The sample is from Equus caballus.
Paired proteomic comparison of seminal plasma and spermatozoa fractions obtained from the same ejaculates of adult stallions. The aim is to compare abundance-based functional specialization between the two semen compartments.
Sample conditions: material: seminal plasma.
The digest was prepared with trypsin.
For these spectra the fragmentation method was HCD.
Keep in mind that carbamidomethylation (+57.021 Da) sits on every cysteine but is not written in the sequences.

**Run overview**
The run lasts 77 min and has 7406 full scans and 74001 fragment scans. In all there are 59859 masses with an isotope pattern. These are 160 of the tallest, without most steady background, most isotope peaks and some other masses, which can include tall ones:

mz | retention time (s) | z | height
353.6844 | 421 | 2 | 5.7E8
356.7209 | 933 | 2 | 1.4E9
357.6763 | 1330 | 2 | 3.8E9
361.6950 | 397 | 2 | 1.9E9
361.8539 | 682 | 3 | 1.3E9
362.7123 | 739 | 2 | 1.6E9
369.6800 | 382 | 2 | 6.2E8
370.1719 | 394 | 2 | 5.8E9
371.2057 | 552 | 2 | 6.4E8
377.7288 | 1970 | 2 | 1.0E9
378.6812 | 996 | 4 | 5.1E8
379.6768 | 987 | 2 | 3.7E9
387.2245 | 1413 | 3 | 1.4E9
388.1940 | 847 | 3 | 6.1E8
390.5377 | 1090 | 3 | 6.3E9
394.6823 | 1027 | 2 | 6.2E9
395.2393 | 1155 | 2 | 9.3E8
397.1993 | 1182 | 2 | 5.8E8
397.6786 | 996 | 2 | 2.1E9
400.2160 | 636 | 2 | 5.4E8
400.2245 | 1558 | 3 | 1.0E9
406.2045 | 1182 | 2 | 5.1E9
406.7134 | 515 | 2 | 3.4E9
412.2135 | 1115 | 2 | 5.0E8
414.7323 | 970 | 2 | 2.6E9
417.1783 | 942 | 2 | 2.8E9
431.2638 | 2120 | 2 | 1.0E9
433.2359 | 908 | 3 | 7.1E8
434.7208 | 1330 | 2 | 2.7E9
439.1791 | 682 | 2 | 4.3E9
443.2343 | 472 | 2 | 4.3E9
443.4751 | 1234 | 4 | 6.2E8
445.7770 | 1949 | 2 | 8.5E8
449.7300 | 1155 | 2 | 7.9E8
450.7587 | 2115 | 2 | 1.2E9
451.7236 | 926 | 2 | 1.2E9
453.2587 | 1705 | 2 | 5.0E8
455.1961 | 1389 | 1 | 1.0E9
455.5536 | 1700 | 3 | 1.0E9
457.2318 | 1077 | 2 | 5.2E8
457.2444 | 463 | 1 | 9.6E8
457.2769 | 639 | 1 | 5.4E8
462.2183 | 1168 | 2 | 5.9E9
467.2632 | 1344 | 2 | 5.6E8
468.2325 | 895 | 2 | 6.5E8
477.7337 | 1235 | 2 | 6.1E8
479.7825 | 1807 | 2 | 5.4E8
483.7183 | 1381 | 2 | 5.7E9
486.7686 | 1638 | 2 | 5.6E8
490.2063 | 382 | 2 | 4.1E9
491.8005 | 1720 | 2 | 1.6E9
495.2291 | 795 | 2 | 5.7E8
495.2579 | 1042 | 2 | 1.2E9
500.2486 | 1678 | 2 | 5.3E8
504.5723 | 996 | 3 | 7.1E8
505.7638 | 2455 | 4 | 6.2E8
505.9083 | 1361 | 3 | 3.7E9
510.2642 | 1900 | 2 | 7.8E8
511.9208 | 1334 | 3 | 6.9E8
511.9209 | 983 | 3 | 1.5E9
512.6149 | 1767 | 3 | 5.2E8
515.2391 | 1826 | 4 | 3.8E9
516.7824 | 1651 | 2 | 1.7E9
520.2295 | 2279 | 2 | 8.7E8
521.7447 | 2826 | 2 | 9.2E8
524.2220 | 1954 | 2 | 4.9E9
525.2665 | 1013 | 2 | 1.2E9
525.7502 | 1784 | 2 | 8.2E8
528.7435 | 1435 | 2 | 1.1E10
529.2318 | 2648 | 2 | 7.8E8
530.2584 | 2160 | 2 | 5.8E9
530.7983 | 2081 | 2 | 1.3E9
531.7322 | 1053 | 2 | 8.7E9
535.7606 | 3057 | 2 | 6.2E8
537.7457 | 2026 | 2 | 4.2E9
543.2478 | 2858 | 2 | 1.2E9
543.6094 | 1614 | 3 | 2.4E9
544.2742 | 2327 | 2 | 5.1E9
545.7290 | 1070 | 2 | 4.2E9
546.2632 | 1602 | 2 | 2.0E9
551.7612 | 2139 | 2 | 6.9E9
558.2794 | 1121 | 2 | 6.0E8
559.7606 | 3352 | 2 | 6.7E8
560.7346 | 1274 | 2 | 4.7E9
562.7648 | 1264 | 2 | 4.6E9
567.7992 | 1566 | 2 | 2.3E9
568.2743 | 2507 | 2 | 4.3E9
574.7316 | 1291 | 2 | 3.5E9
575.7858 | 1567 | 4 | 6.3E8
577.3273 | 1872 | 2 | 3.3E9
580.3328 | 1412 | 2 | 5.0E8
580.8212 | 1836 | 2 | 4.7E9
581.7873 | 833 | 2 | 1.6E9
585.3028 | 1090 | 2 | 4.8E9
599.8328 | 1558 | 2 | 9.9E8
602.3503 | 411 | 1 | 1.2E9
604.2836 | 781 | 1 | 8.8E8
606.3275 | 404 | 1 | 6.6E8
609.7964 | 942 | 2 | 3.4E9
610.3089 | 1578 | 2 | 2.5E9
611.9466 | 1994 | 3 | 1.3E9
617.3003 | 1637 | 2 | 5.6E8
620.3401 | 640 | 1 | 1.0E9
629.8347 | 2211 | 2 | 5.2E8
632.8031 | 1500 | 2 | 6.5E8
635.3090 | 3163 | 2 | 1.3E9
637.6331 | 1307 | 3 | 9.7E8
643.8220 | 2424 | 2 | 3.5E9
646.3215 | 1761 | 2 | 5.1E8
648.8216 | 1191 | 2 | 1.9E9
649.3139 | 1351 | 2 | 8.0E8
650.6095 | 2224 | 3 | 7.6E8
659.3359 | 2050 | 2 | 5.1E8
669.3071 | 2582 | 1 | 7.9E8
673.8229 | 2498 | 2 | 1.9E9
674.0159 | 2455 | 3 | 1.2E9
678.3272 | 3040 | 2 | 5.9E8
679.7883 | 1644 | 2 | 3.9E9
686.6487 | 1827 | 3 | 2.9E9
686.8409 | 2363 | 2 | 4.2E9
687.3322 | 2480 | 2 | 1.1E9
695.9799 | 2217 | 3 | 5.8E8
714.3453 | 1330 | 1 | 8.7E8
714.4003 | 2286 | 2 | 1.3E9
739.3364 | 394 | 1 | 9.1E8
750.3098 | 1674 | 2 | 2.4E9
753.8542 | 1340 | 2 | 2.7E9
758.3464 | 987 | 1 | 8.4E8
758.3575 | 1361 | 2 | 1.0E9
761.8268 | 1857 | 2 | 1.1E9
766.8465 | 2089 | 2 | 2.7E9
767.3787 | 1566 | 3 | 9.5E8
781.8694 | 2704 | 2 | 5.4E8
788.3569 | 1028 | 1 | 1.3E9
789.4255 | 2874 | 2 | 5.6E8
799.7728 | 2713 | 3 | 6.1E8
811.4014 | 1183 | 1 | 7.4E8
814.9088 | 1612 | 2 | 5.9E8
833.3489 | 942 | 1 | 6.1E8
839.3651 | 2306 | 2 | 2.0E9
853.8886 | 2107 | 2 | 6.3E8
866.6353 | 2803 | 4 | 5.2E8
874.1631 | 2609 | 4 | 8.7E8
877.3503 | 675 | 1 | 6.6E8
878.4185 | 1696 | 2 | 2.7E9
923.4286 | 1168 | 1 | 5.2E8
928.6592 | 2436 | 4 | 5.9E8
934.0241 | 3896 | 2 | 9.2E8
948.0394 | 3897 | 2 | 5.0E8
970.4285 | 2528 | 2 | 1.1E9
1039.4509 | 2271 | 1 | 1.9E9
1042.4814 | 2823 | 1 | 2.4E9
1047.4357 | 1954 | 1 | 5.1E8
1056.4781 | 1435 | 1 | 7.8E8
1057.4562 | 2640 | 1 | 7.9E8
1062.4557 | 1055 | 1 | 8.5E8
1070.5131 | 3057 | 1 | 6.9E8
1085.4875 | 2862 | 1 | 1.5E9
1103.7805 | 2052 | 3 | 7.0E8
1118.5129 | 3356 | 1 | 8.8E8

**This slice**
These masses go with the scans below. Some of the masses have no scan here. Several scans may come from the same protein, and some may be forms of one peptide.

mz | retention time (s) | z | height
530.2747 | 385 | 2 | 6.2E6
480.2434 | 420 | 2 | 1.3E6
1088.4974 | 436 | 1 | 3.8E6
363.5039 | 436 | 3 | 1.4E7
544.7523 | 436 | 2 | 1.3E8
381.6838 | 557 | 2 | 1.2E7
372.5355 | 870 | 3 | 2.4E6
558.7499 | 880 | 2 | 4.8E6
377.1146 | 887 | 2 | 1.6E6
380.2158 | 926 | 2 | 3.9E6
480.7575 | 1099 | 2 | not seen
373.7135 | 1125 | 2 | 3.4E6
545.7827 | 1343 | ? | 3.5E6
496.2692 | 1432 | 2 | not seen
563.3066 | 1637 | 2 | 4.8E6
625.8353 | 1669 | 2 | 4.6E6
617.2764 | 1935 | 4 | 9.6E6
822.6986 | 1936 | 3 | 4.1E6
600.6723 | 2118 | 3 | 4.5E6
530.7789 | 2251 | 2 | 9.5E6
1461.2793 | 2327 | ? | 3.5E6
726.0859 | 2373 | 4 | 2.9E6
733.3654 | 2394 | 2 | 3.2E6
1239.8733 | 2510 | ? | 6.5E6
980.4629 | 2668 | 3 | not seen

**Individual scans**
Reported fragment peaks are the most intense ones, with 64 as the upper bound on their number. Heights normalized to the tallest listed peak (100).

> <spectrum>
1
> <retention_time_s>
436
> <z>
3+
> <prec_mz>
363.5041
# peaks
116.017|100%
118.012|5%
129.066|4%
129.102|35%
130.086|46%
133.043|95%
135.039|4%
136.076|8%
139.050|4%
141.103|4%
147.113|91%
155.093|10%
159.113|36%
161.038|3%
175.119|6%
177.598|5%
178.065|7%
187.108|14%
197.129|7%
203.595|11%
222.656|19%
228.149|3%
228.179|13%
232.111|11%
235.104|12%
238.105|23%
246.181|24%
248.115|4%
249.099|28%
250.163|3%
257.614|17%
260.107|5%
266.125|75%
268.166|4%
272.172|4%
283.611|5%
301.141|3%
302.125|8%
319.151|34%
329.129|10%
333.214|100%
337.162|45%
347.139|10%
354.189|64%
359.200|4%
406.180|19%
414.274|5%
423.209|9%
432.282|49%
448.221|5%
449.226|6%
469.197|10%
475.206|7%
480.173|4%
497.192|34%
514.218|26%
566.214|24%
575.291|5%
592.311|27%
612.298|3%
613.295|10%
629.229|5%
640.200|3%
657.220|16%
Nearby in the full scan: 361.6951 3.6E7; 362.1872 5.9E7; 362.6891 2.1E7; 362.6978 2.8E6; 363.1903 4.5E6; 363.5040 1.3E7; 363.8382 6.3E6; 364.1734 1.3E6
What it could be: {"HQACCVSVK": 0.99}
From: Beta-defensin (A0A3Q2HBB8)
Matched peaks: 333.214 (y3); 133.043 (imm(C(cam))); 147.113 (y1); 266.125 (b2); 432.282 (y4); 130.086 (y1-NH3); 337.162 (b3); 159.113 (int(VS-CO)); 129.102 (y1-H2O); 319.151 (b3-H2O); 497.192 (b4); 249.099 (b4²⁺); 592.311 (y5); 246.181 (y2); 657.220 (b5); 187.108 (int(VS)); 232.111 (int(CV-CO)); 469.197 (a4); 347.139 (int(CVS)); 329.129 (int(CVS-H2O)); 260.107 (int(CV)); 575.291 (y5-NH3); 414.274 (y4-H2O); 629.229 (a5); 248.115 (b2-H2O); 640.200 (b5-NH3)

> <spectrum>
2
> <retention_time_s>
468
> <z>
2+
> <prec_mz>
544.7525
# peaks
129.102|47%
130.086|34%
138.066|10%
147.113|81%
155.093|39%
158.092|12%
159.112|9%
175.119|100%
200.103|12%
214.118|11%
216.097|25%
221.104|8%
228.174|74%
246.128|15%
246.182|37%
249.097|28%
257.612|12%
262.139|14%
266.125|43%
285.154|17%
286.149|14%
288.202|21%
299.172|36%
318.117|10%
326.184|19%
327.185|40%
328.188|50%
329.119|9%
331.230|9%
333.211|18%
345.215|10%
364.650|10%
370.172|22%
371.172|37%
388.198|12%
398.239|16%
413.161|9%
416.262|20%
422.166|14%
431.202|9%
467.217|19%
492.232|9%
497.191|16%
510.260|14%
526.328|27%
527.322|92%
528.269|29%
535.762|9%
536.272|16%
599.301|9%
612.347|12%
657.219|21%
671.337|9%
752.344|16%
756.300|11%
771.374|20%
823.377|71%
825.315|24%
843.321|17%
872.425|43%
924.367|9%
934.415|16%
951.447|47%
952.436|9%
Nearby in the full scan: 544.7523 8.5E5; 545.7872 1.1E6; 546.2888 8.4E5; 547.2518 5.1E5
The same neutral mass as scan 1, in a different charge state. The peaks in common include that scan's b2, b4, b4²⁺, b5, y1, y2 and y3.
What it could be: {"HQACCVSVK": 0.99}
From: Beta-defensin (A0A3Q2HBB8)
Matched peaks: 147.113 (y1); 823.377 (y7); 129.102 (y1-H2O); 951.447 (y8); 266.125 (b2); 246.182 (y2); 130.086 (y1-NH3); 249.097 (b4²⁺); 825.315 (b7-H2O); 657.219 (b5); 467.217 (y8-H2O²⁺); 333.211 (y3); 843.321 (b7); 752.344 (y6); 934.415 (y8-NH3); 497.191 (b4); 422.166 (b7²⁺); 756.300 (b6); 329.119 (b5²⁺); 924.367 (b8-H2O); 413.161 (b7-H2O²⁺)

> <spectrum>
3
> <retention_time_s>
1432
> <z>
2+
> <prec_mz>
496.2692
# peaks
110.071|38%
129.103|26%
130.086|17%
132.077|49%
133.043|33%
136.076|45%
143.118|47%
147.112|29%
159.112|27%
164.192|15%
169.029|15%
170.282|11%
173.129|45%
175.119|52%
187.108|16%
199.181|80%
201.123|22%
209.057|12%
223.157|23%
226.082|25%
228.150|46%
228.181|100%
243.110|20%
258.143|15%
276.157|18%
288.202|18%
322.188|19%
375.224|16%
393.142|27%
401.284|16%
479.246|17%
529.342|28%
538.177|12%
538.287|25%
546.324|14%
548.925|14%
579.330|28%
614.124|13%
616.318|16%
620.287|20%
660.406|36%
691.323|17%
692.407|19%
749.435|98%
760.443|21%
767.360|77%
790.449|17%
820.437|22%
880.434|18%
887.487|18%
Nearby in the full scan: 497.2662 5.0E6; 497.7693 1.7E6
What it could be: {"NQGYQLLR": 0.99}
From: Leukemia inhibitory factor receptor (LIFR, F6WDY0)
Matched peaks: 749.435 (y6); 175.119 (y1); 136.076 (imm(Y)); 529.342 (y4); 226.082 (b2-NH3); 243.110 (b2); 692.407 (y5); 288.202 (y2); 401.284 (y3); 375.224 (y6²⁺)

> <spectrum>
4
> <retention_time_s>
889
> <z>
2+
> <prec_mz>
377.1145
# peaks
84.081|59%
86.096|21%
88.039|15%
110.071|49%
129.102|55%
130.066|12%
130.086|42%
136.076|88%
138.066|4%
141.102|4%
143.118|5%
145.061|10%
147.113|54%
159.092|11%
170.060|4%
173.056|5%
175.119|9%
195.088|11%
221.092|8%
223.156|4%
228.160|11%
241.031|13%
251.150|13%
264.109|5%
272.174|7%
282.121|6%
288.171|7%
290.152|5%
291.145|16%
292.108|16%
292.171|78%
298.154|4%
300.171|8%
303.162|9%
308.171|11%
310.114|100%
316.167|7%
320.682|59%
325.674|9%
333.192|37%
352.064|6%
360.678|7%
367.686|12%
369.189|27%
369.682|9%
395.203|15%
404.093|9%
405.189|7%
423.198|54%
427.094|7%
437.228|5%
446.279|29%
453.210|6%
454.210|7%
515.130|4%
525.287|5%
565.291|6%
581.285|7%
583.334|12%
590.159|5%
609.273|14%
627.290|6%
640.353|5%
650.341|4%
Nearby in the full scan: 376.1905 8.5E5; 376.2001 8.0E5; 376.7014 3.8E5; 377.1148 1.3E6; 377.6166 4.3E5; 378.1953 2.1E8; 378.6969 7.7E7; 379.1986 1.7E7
What it could be: no confident match

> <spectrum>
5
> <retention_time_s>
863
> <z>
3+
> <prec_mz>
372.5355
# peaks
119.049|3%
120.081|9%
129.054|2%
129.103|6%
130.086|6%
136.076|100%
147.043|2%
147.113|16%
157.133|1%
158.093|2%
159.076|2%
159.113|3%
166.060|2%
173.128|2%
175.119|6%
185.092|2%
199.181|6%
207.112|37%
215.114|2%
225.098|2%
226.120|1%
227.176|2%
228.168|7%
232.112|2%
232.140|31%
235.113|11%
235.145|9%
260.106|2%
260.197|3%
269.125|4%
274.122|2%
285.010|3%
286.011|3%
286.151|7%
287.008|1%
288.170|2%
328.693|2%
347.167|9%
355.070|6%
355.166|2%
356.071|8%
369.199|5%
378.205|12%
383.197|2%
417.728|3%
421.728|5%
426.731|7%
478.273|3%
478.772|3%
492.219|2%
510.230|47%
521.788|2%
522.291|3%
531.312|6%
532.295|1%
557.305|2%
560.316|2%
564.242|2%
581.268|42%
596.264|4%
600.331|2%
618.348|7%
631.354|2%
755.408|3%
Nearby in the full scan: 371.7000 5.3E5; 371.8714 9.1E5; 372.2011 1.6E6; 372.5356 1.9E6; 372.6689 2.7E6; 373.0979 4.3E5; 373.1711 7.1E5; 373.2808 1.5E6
What it could be: {"VYPHSPTSVK as its M+1 isotope": 0.99}
From: Leukemia inhibitory factor receptor (LIFR, F6WDY0)
Matched peaks: 136.076 (imm(Y)); 147.113 (y1); 378.205 (y7²⁺); 235.145 (a2); 618.348 (y6); 228.168 (y2-H2O); 426.731 (y8²⁺); 130.086 (y1-NH3); 129.103 (y1-H2O); 531.312 (y5); 369.199 (y7-H2O²⁺); 417.728 (y8-H2O²⁺); 755.408 (y7); 600.331 (y6-H2O)

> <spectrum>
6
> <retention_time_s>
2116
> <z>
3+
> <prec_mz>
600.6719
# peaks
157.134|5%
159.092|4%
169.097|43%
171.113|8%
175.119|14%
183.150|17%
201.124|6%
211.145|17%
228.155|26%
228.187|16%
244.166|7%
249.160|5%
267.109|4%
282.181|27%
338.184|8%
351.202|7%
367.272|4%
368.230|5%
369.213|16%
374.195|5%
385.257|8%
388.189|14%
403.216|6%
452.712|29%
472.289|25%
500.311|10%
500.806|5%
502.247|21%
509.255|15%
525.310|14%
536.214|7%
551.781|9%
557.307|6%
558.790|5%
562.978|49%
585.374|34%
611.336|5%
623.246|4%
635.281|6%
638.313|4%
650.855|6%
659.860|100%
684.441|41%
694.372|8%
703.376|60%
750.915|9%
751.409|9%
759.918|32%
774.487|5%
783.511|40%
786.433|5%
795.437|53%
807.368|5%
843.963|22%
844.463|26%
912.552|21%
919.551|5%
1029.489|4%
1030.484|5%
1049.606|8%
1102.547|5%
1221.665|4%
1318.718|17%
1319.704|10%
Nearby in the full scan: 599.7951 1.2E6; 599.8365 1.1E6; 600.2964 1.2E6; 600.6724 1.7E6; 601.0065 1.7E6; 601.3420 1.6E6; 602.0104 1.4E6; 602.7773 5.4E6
What it could be: {"IPALSPGDHEVVISPLR": 0.99}
From: Leukemia inhibitory factor receptor (LIFR, F6WDY0)
Matched peaks: 659.860 (y12²⁺); 703.376 (y13²⁺); 795.437 (y15²⁺); 562.978 (y16³⁺); 169.097 (int(PA)); 684.441 (y6); 783.511 (y7); 585.374 (y5); 759.918 (y14²⁺); 282.181 (b3); 844.463 (y16²⁺ M+1); 472.289 (y4); 843.963 (y16²⁺); 912.552 (y8); 183.150 (a2); 1318.718 (y12); 211.145 (b2); 369.213 (int(PALS)); 509.255 (b10²⁺); 175.119 (y1); 525.310 (y9²⁺); 750.915 (y14-H2O²⁺); 385.257 (y3); 1049.606 (y9); 694.372 (y13-H2O²⁺); 536.214 (int(PGDHE)); 650.855 (y12-H2O²⁺); 201.124 (int(LS)); 635.281 (int(PGDHEV)); 786.433 (y15-H2O²⁺); 368.230 (y3-NH3); 558.790 (b11²⁺); 611.336 (y11²⁺); 1221.665 (y11); 267.109 (int(HE))

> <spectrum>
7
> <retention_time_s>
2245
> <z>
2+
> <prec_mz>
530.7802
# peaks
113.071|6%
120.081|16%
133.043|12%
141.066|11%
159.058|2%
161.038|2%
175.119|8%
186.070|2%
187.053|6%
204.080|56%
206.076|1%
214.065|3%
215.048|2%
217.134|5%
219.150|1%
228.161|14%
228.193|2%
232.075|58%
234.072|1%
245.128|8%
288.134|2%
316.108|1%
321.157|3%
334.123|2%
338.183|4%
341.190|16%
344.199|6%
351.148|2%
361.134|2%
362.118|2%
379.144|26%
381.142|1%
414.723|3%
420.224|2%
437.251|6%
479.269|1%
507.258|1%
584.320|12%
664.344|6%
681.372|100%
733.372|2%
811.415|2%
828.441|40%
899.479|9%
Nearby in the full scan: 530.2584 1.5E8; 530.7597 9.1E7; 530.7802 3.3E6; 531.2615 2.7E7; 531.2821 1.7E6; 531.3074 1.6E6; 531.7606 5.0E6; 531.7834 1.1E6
What it could be: none found
Several fragments fit a peptide of similar m/z: CAFPFVYR/2 at m/z 530.26, with 175.119 (y1); 232.075 (b2); 338.183 (y2); 379.144 (b3); 437.251 (y3); 584.320 (y4); 681.372 (y5); 828.441 (y6); 899.479 (y7)

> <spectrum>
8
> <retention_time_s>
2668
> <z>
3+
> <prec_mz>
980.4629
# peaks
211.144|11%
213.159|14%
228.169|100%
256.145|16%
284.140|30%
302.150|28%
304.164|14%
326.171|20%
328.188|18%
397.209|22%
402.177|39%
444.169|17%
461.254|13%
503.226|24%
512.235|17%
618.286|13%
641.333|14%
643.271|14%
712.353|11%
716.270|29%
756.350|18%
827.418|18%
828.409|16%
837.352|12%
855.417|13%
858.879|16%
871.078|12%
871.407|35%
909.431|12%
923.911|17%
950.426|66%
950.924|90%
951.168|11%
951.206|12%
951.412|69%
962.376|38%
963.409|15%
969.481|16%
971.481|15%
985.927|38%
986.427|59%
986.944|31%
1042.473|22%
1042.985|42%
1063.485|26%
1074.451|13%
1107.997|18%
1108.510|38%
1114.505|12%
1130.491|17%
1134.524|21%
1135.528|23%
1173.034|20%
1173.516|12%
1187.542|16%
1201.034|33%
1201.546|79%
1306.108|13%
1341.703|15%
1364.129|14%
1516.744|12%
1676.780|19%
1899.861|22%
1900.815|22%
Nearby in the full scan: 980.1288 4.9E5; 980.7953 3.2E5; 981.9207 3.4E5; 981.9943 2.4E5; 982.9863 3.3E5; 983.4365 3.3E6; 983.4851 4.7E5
What it could be: {"LVDPLGEMLAPSWEEHATCLANAEER as its M+1 isotope": 0.90}
From: Phosphoacetylglucosamine mutase (PGM3, A0A9L0T763)
Matched peaks: 950.924 (y16²⁺ M+1); 1201.546 (y21²⁺ M+1); 950.426 (y16²⁺); 986.427 (y17²⁺ M+1); 985.927 (y17²⁺); 1201.034 (y21²⁺); 1063.485 (y9); 1135.528 (y10 M+1); 1042.473 (y18²⁺); 397.209 (int(PLGE)); 1899.861 (y16); 1134.524 (y10); 326.171 (int(DPL)); 328.188 (b3); 1107.997 (y19²⁺); 304.164 (y2); 641.333 (int(PLGEML)); 213.159 (b2); 855.417 (b8); 618.286 (y5); 1306.108 (y23²⁺)

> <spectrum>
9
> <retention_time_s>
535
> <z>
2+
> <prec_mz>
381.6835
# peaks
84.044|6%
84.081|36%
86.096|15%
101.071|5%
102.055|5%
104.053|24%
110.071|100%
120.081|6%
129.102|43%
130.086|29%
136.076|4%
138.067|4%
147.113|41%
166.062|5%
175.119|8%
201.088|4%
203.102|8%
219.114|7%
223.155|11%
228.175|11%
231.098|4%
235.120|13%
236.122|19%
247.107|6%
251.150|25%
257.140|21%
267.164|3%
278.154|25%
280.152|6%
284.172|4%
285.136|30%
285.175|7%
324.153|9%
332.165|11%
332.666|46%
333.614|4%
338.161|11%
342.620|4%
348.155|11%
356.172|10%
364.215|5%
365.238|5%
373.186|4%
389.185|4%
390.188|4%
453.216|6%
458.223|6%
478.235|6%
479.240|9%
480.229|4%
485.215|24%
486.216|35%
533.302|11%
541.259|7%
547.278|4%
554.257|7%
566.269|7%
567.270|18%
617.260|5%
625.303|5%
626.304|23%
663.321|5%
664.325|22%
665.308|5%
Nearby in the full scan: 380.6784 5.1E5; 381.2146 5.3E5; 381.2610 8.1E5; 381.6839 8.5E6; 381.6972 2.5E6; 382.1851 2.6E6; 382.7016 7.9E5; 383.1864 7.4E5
What it could be: unidentified

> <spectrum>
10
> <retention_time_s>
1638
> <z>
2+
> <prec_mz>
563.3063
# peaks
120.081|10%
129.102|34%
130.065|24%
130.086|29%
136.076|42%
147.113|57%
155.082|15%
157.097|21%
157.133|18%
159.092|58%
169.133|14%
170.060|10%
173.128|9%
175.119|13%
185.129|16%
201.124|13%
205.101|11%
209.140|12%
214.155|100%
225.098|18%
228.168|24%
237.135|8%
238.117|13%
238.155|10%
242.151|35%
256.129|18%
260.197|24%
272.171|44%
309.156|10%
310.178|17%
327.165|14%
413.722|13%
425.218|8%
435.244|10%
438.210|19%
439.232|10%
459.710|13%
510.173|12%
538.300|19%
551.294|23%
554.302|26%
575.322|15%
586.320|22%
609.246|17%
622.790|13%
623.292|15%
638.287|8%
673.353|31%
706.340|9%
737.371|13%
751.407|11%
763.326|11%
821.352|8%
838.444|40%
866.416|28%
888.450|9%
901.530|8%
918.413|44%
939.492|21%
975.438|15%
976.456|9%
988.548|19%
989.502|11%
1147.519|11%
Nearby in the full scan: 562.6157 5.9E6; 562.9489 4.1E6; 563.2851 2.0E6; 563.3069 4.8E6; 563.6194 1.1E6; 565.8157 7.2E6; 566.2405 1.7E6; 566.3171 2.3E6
What it could be: {"HSNVIWEIK": 0.99}
From: Leukemia inhibitory factor receptor (LIFR, F6WDY0)
Matched peaks: 159.092 (imm(W)); 147.113 (y1); 129.102 (y1-H2O); 130.086 (y1-NH3); 866.416 (b7); 554.302 (parent-H2O²⁺); 260.197 (y2); 551.294 (b5); 988.548 (y8); 438.210 (b4); 225.098 (b2); 575.322 (y4); 737.371 (b6)
Looks chimeric with: WTSNVVTYR/2 at m/z 563.29, with 175.119 (y1); 439.232 (y3); 538.300 (y4); 751.407 (y6); 838.444 (y7); 939.492 (y8)

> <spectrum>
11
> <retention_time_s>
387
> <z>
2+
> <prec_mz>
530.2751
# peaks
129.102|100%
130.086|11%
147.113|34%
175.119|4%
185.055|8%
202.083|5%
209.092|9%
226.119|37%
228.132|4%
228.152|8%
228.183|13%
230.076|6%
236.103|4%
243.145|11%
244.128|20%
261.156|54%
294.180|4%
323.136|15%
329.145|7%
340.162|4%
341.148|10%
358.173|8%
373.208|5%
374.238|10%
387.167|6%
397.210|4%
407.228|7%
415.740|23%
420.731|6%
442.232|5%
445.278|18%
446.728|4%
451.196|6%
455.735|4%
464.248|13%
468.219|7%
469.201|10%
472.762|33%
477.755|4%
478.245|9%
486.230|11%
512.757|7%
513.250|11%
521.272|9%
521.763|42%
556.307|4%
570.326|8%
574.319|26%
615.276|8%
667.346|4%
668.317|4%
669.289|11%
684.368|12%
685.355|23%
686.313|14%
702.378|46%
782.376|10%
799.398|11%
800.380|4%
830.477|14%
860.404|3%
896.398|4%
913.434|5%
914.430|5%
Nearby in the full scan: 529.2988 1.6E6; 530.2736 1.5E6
What it could be: {"DNKQEAINK": 0.99}
From: Beta-defensin (A0A3Q2HBB8)
Matched peaks: 129.102 (y1-H2O); 261.156 (y2); 702.378 (y6); 521.763 (parent-NH3²⁺); 147.113 (y1); 472.762 (y8²⁺); 574.319 (y5); 685.355 (y6-NH3); 415.740 (y7²⁺); 244.128 (y2-NH3); 445.278 (y4); 830.477 (y7); 686.313 (b6); 464.248 (y8-NH3²⁺); 684.368 (y6-H2O); 130.086 (y1-NH3); 799.398 (b7); 486.230 (b4); 243.145 (y2-H2O); 669.289 (b6-NH3); 374.238 (y3); 341.148 (b3-NH3); 469.201 (b4-NH3); 782.376 (b7-NH3); 521.272 (parent-H2O²⁺); 358.173 (b3); 615.276 (b5); 468.219 (b4-H2O); 329.145 (int(QEA)); 407.228 (y7-NH3²⁺); 230.076 (b2); 202.083 (a2); 914.430 (b8 M+1); 442.232 (int(QEAI)); 913.434 (b8); 340.162 (b3-H2O); 556.307 (y5-H2O); 228.132 (int(IN)); 896.398 (b8-NH3)

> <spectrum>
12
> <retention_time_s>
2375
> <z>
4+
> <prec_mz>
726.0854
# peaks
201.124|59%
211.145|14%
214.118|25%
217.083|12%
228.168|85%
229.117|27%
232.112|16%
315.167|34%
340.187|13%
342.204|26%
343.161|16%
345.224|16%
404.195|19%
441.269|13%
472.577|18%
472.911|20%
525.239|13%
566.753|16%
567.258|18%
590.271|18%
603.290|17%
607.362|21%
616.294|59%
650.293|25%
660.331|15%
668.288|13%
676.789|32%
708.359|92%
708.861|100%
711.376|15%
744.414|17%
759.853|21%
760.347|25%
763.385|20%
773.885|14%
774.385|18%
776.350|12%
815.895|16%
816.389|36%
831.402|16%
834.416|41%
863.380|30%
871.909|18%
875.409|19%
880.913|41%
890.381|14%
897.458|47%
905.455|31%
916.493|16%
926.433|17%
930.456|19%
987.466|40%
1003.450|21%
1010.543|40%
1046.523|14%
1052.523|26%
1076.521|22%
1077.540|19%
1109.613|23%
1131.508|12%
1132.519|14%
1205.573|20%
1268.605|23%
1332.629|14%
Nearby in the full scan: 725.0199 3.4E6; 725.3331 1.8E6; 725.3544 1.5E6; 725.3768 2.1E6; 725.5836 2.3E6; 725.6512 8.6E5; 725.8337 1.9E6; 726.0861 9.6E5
What it could be: {"DTVHHWSWTSDMPLECATHYVGIR as its M+3 isotope": 0.99}
From: Leukemia inhibitory factor receptor (LIFR, F6WDY0)
Matched peaks: 708.861 (y12²⁺ M+1); 708.359 (y12²⁺); 676.789 (b11²⁺); 863.380 (b7); 1076.521 (y9); 607.362 (y5); 1205.573 (y10); 472.911 (y12³⁺ M+1); 567.258 (b9-H2O²⁺ M+1); 774.385 (y13²⁺ M+1); 472.577 (y12³⁺); 590.271 (b5); 603.290 (y10²⁺); 744.414 (y6); 566.753 (b9-H2O²⁺); 831.402 (y14²⁺); 916.493 (y8); 345.224 (y3); 773.885 (y13²⁺); 1332.629 (y22-H2O²⁺); 525.239 (b8²⁺); 340.187 (int(PLE)); 776.350 (b6); 217.083 (b2)

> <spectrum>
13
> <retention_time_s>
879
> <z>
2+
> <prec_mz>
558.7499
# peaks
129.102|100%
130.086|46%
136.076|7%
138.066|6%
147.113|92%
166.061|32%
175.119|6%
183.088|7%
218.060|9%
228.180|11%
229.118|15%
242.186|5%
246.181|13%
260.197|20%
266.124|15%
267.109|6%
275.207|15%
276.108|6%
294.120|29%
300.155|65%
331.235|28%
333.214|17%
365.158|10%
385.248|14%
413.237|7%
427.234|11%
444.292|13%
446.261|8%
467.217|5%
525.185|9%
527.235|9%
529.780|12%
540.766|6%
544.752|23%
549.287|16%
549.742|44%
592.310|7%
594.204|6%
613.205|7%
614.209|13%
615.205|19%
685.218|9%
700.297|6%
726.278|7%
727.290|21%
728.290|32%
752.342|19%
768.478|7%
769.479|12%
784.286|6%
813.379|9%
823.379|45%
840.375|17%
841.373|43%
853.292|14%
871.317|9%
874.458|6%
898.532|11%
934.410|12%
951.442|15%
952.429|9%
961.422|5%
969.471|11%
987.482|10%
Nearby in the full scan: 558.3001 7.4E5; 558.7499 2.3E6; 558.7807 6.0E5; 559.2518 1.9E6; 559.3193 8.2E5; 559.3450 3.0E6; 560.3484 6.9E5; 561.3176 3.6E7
Compared with scan 1, this peptide measures about 27.99 Da heavier. Recurring here: that scan's y1, y2, y3 and y5. Shifted by that mass: that scan's b2 to 294.120, b3 to 365.158, b4 to 525.185, b5 to 685.218.
What it could be: {"[+27.9949]-HQACCVSVK": 0.90}
From: Beta-defensin (A0A3Q2HBB8)
Matched peaks: 129.102 (y1-H2O); 147.113 (y1); 130.086 (y1-NH3); 823.379 (y7); 549.742 (parent-H2O²⁺); 166.061 (b1); 294.120 (b2); 752.342 (y6); 333.214 (y3); 266.124 (a2); 951.442 (y8); 246.181 (y2); 934.410 (y8-NH3); 365.158 (b3); 525.185 (b4); 685.218 (b5); 871.317 (b7); 592.310 (y5); 784.286 (b6); 276.108 (b2-H2O); 138.066 (a1); 467.217 (y8-H2O²⁺)

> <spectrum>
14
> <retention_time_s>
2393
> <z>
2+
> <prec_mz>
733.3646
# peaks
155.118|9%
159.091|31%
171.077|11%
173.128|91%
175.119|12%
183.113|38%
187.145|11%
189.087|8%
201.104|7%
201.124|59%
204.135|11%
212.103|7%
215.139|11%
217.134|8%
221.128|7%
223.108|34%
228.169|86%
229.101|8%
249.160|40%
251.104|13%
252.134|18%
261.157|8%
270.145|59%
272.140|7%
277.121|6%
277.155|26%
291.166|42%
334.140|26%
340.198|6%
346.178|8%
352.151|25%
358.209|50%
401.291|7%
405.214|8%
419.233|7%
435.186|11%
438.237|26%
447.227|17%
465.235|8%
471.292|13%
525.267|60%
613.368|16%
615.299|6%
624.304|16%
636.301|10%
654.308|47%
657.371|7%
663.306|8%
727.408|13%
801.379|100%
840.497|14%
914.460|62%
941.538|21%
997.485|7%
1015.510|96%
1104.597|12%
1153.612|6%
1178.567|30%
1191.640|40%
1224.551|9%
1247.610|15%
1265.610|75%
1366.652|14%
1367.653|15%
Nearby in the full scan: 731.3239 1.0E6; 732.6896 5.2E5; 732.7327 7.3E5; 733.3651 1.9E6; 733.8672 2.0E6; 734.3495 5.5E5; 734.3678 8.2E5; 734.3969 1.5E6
What it could be: {"VTSYTLFESFSGK": 0.99}
From: Leukemia inhibitory factor receptor (LIFR, F6WDY0)
Matched peaks: 801.379 (y7); 1015.510 (y9); 173.128 (a2); 1265.610 (y11); 914.460 (y8); 525.267 (y5); 270.145 (b3-H2O); 201.124 (b2); 654.308 (y6); 291.166 (y3); 183.113 (b2-H2O); 223.108 (int(SY-CO)); 1178.567 (y10); 438.237 (y4); 334.140 (int(TSY-H2O)); 352.151 (int(TSY)); 624.304 (y11-H2O²⁺); 1367.653 (y12 M+1); 1247.610 (y11-H2O); 1366.652 (y12); 251.104 (int(SY)); 215.139 (int(TL)); 187.145 (int(TL-CO)); 204.135 (y2); 171.077 (int(TS-H2O)); 636.301 (y6-H2O); 189.087 (int(TS)); 465.235 (int(SYTL))

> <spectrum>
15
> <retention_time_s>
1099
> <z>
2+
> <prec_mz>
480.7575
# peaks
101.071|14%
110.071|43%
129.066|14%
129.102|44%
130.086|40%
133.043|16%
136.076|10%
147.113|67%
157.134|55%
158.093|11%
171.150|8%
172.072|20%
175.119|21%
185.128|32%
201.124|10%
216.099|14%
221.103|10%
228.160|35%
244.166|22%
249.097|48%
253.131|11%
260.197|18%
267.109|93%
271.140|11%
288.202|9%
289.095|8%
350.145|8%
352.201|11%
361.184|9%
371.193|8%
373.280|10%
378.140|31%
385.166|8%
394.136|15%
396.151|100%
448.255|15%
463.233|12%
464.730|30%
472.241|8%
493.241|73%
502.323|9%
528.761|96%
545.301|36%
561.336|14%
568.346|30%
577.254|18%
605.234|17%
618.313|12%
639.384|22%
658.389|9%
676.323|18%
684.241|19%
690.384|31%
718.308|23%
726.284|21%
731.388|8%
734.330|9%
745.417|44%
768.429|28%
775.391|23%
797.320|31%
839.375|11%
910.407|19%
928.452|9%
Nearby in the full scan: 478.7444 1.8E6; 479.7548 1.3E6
What it could be: {"TNSIQELR": 0.90}
From: Leukemia inhibitory factor receptor (LIFR, F6WDY0)
Matched peaks: 745.417 (y6); 545.301 (y4); 175.119 (y1); 216.099 (b2); 101.071 (imm(Q)); 158.093 (y1-NH3); 288.202 (y2); 658.389 (y5); 472.241 (parent-NH3²⁺)

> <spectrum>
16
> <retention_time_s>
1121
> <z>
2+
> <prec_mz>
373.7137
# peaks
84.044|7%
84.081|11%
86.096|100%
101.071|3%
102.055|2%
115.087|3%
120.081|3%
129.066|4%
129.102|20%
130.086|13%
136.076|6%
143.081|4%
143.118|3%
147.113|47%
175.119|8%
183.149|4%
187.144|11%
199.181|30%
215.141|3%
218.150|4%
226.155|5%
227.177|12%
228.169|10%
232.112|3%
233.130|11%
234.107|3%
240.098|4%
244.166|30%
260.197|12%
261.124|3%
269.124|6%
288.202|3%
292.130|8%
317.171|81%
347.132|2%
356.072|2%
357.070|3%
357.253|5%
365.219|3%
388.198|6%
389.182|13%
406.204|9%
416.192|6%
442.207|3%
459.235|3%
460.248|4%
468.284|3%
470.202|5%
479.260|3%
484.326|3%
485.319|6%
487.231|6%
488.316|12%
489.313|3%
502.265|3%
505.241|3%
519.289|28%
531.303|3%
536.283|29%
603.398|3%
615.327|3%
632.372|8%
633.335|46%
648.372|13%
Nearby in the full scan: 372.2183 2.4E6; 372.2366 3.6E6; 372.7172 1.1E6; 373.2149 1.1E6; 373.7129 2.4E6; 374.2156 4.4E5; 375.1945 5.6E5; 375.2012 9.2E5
What it could be: {"LPGNFAK": 0.99}
From: Leukemia inhibitory factor receptor (LIFR, F6WDY0)
Matched peaks: 86.096 (imm(L/I)); 317.171 (y6²⁺); 147.113 (y1); 633.335 (y6); 536.283 (y5); 129.102 (y1-H2O); 130.086 (y1-NH3); 84.081 (imm(K-NH3)); 269.124 (int(PGN)); 416.192 (int(PGNF)); 487.231 (int(PGNFA)); 218.150 (y2); 183.149 (a2); 365.219 (y3); 479.260 (y4); 120.081 (imm(F))

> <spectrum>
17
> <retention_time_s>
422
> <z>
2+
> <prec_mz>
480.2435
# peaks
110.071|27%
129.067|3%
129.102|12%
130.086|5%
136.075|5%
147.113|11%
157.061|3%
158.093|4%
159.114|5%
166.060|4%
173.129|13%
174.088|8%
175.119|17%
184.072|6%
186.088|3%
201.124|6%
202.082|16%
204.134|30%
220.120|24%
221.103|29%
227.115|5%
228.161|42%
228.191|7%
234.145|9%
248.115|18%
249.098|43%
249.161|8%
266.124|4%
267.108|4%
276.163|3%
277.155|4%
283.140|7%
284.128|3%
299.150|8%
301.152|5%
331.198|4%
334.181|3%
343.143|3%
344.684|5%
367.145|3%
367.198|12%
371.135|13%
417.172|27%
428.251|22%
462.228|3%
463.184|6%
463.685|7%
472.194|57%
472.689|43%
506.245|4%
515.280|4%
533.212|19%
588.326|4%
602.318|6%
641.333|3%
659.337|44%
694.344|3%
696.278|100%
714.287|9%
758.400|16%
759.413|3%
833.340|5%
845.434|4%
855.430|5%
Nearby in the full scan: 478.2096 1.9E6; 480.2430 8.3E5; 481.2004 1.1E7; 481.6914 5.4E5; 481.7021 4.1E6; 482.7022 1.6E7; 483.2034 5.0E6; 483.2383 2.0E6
What it could be: {"NSVGSSPPSK": 0.99}
From: Leukemia inhibitory factor receptor (LIFR, F6WDY0)
Matched peaks: 659.337 (y7); 428.251 (y4); 202.082 (b2); 758.400 (y8); 129.102 (y1-H2O); 147.113 (y1); 234.145 (y2); 174.088 (a2); 283.140 (b3-H2O); 184.072 (b2-H2O); 602.318 (y6); 301.152 (b3); 130.086 (y1-NH3); 515.280 (y5); 845.434 (y9); 331.198 (y3); 641.333 (y7-H2O); 284.128 (b3-NH3)

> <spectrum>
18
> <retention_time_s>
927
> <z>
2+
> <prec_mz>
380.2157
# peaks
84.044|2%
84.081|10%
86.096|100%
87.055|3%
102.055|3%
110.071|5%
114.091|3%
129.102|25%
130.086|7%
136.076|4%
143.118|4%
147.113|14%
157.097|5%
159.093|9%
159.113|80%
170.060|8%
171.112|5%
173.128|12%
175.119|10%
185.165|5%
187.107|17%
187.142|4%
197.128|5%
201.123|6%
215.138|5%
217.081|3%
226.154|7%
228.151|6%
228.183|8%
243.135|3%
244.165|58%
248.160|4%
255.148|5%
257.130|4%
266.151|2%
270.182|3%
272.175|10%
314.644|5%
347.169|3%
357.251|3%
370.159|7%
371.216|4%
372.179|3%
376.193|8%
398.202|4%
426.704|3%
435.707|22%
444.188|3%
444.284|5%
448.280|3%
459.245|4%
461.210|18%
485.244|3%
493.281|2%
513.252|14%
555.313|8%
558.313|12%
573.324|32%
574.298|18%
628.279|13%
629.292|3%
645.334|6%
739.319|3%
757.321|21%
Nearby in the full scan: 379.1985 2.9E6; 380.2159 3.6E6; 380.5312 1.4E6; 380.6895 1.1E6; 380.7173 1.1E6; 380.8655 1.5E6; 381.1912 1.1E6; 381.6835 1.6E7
What it could be: {"SVESIPK": 0.99}
From: Alcohol dehydrogenase class-3 (ADH5, P19854)
Matched peaks: 86.096 (imm(L/I)); 159.113 (a2); 244.165 (y2); 573.324 (y5); 129.102 (y1-H2O); 187.107 (b2); 147.113 (y1); 173.128 (int(SI-CO)); 84.081 (imm(K-NH3)); 555.313 (y5-H2O); 226.154 (y2-H2O); 130.086 (y1-NH3); 201.123 (int(SI)); 444.284 (y4); 217.081 (int(ES)); 357.251 (y3); 102.055 (imm(E)); 84.044 (imm(E-H2O))
Looks chimeric with: LGVIEDHSNR/3 at m/z 380.53, with 171.112 (b2); 175.119 (y1); 270.182 (b3); 376.193 (y3); 513.252 (y4); 628.279 (y5); 757.321 (y6)

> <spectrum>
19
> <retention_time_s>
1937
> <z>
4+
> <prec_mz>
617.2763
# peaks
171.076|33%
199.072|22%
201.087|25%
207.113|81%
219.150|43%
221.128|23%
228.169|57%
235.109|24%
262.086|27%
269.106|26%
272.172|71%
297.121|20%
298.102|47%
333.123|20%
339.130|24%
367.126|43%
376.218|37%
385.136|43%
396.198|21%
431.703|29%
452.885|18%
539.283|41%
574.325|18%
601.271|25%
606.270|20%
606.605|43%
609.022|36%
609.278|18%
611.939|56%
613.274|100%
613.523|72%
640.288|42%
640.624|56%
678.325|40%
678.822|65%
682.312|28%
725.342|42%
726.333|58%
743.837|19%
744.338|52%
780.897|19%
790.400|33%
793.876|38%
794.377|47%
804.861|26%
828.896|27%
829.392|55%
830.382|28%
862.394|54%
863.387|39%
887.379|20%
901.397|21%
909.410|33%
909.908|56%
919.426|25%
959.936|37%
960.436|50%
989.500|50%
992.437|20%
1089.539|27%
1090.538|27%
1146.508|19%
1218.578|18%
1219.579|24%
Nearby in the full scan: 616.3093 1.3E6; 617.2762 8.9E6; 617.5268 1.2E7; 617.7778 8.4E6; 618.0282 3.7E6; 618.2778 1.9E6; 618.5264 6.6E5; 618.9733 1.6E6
What it could be: {"QGESFTCAVMHEAVENHYTQK": 0.90}
From: Immunoglobulin heavy constant mu (IGHM, H9GZQ9)
Matched peaks: 678.822 (y11²⁺ M+1); 298.102 (b3-NH3); 385.136 (b4-NH3); 606.605 (y15³⁺ M+1); 539.283 (y4); 678.325 (y11²⁺); 376.218 (y3); 828.896 (y14²⁺); 1090.538 (y9 M+1); 1089.539 (y9); 601.271 (y10-NH3²⁺); 919.426 (y7); 1219.579 (y10 M+1); 606.270 (y15³⁺); 297.121 (b3-H2O); 887.379 (b16-NH3²⁺); 743.837 (y12²⁺); 1218.578 (y10)

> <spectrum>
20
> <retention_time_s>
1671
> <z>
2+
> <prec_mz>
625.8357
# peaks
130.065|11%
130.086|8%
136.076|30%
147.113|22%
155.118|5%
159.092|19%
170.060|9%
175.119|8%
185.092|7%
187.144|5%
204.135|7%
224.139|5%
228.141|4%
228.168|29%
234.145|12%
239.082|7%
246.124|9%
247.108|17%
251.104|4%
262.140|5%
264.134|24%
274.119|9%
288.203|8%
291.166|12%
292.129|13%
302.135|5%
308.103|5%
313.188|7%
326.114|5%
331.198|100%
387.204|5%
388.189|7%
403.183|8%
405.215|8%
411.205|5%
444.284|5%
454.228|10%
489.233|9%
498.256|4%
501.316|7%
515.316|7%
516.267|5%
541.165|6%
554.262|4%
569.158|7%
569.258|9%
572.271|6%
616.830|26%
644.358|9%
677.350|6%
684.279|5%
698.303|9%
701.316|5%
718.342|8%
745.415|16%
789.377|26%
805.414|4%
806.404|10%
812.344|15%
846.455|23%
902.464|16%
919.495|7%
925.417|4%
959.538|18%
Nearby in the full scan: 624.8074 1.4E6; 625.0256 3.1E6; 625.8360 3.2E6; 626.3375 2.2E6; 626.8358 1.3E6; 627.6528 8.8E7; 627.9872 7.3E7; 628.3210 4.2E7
What it could be: {"QYLTTEAIPSK": 0.99}
From: Leukemia inhibitory factor receptor (LIFR, F6WDY0)
Matched peaks: 331.198 (y3); 136.076 (imm(Y)); 789.377 (b7-H2O); 616.830 (parent-H2O²⁺); 264.134 (a2); 846.455 (y8); 147.113 (y1); 959.538 (y9); 902.464 (b8-H2O); 745.415 (y7); 292.129 (b2); 234.145 (y2); 274.119 (b2-H2O); 489.233 (b4-NH3); 644.358 (y6); 403.183 (int(TTEA)); 405.215 (b3); 718.342 (b6-H2O); 130.086 (y1-NH3); 313.188 (y3-H2O); 185.092 (int(PS)); 388.189 (b3-NH3); 515.316 (y5); 444.284 (y4); 302.135 (int(TEA)); 387.204 (b3-H2O)

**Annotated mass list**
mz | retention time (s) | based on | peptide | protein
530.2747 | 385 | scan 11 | DNKQEAINK | Beta-defensin (A0A3Q2HBB8)
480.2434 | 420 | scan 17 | NSVGSSPPSK | LIFR
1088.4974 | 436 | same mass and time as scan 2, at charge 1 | HQACCVSVK | Beta-defensin (A0A3Q2HBB8)
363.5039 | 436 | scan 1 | HQACCVSVK | Beta-defensin (A0A3Q2HBB8)
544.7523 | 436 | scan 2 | HQACCVSVK | Beta-defensin (A0A3Q2HBB8)
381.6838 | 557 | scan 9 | unknown | -
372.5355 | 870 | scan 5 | VYPHSPTSVK as its M+1 isotope | LIFR
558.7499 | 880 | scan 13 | [+27.9949]-HQACCVSVK | Beta-defensin (A0A3Q2HBB8)
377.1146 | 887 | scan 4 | unknown | -
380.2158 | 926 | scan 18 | SVESIPK | ADH5
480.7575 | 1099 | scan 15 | TNSIQELR | LIFR
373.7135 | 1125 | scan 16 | LPGNFAK | LIFR
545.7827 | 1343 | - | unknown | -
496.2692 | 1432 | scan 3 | NQGYQLLR | LIFR
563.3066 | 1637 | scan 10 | HSNVIWEIK | LIFR
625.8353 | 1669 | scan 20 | QYLTTEAIPSK | LIFR
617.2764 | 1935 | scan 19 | QGESFTCAVMHEAVENHYTQK | IGHM
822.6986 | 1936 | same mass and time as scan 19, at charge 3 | QGESFTCAVMHEAVENHYTQK | IGHM
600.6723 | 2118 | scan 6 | IPALSPGDHEVVISPLR | LIFR
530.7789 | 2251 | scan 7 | unknown | -
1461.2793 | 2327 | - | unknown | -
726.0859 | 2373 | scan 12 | DTVHHWSWTSDMPLECATHYVGIR as its M+3 isotope | LIFR
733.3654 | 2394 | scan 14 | VTSYTLFESFSGK | LIFR
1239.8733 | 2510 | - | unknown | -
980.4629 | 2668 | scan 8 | LVDPLGEMLAPSWEEHATCLANAEER as its M+1 isotope | PGM3

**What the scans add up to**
- Scans 1, 2, 11 and 13: 2 peptides of Beta-defensin (A0A3Q2HBB8). These scans cover residues 68-76 and 78-86 of its 139 residues.
- Scans 3, 5, 6, 10, 12, 14, 15, 16, 17 and 20: 10 peptides of Leukemia inhibitory factor receptor (LIFR, F6WDY0). These scans cover residues 335-351, 402-410, 433-456, 601-613, 666-675, 690-696, 708-715, 762-772, 846-855 and 941-948 of its 1332 residues.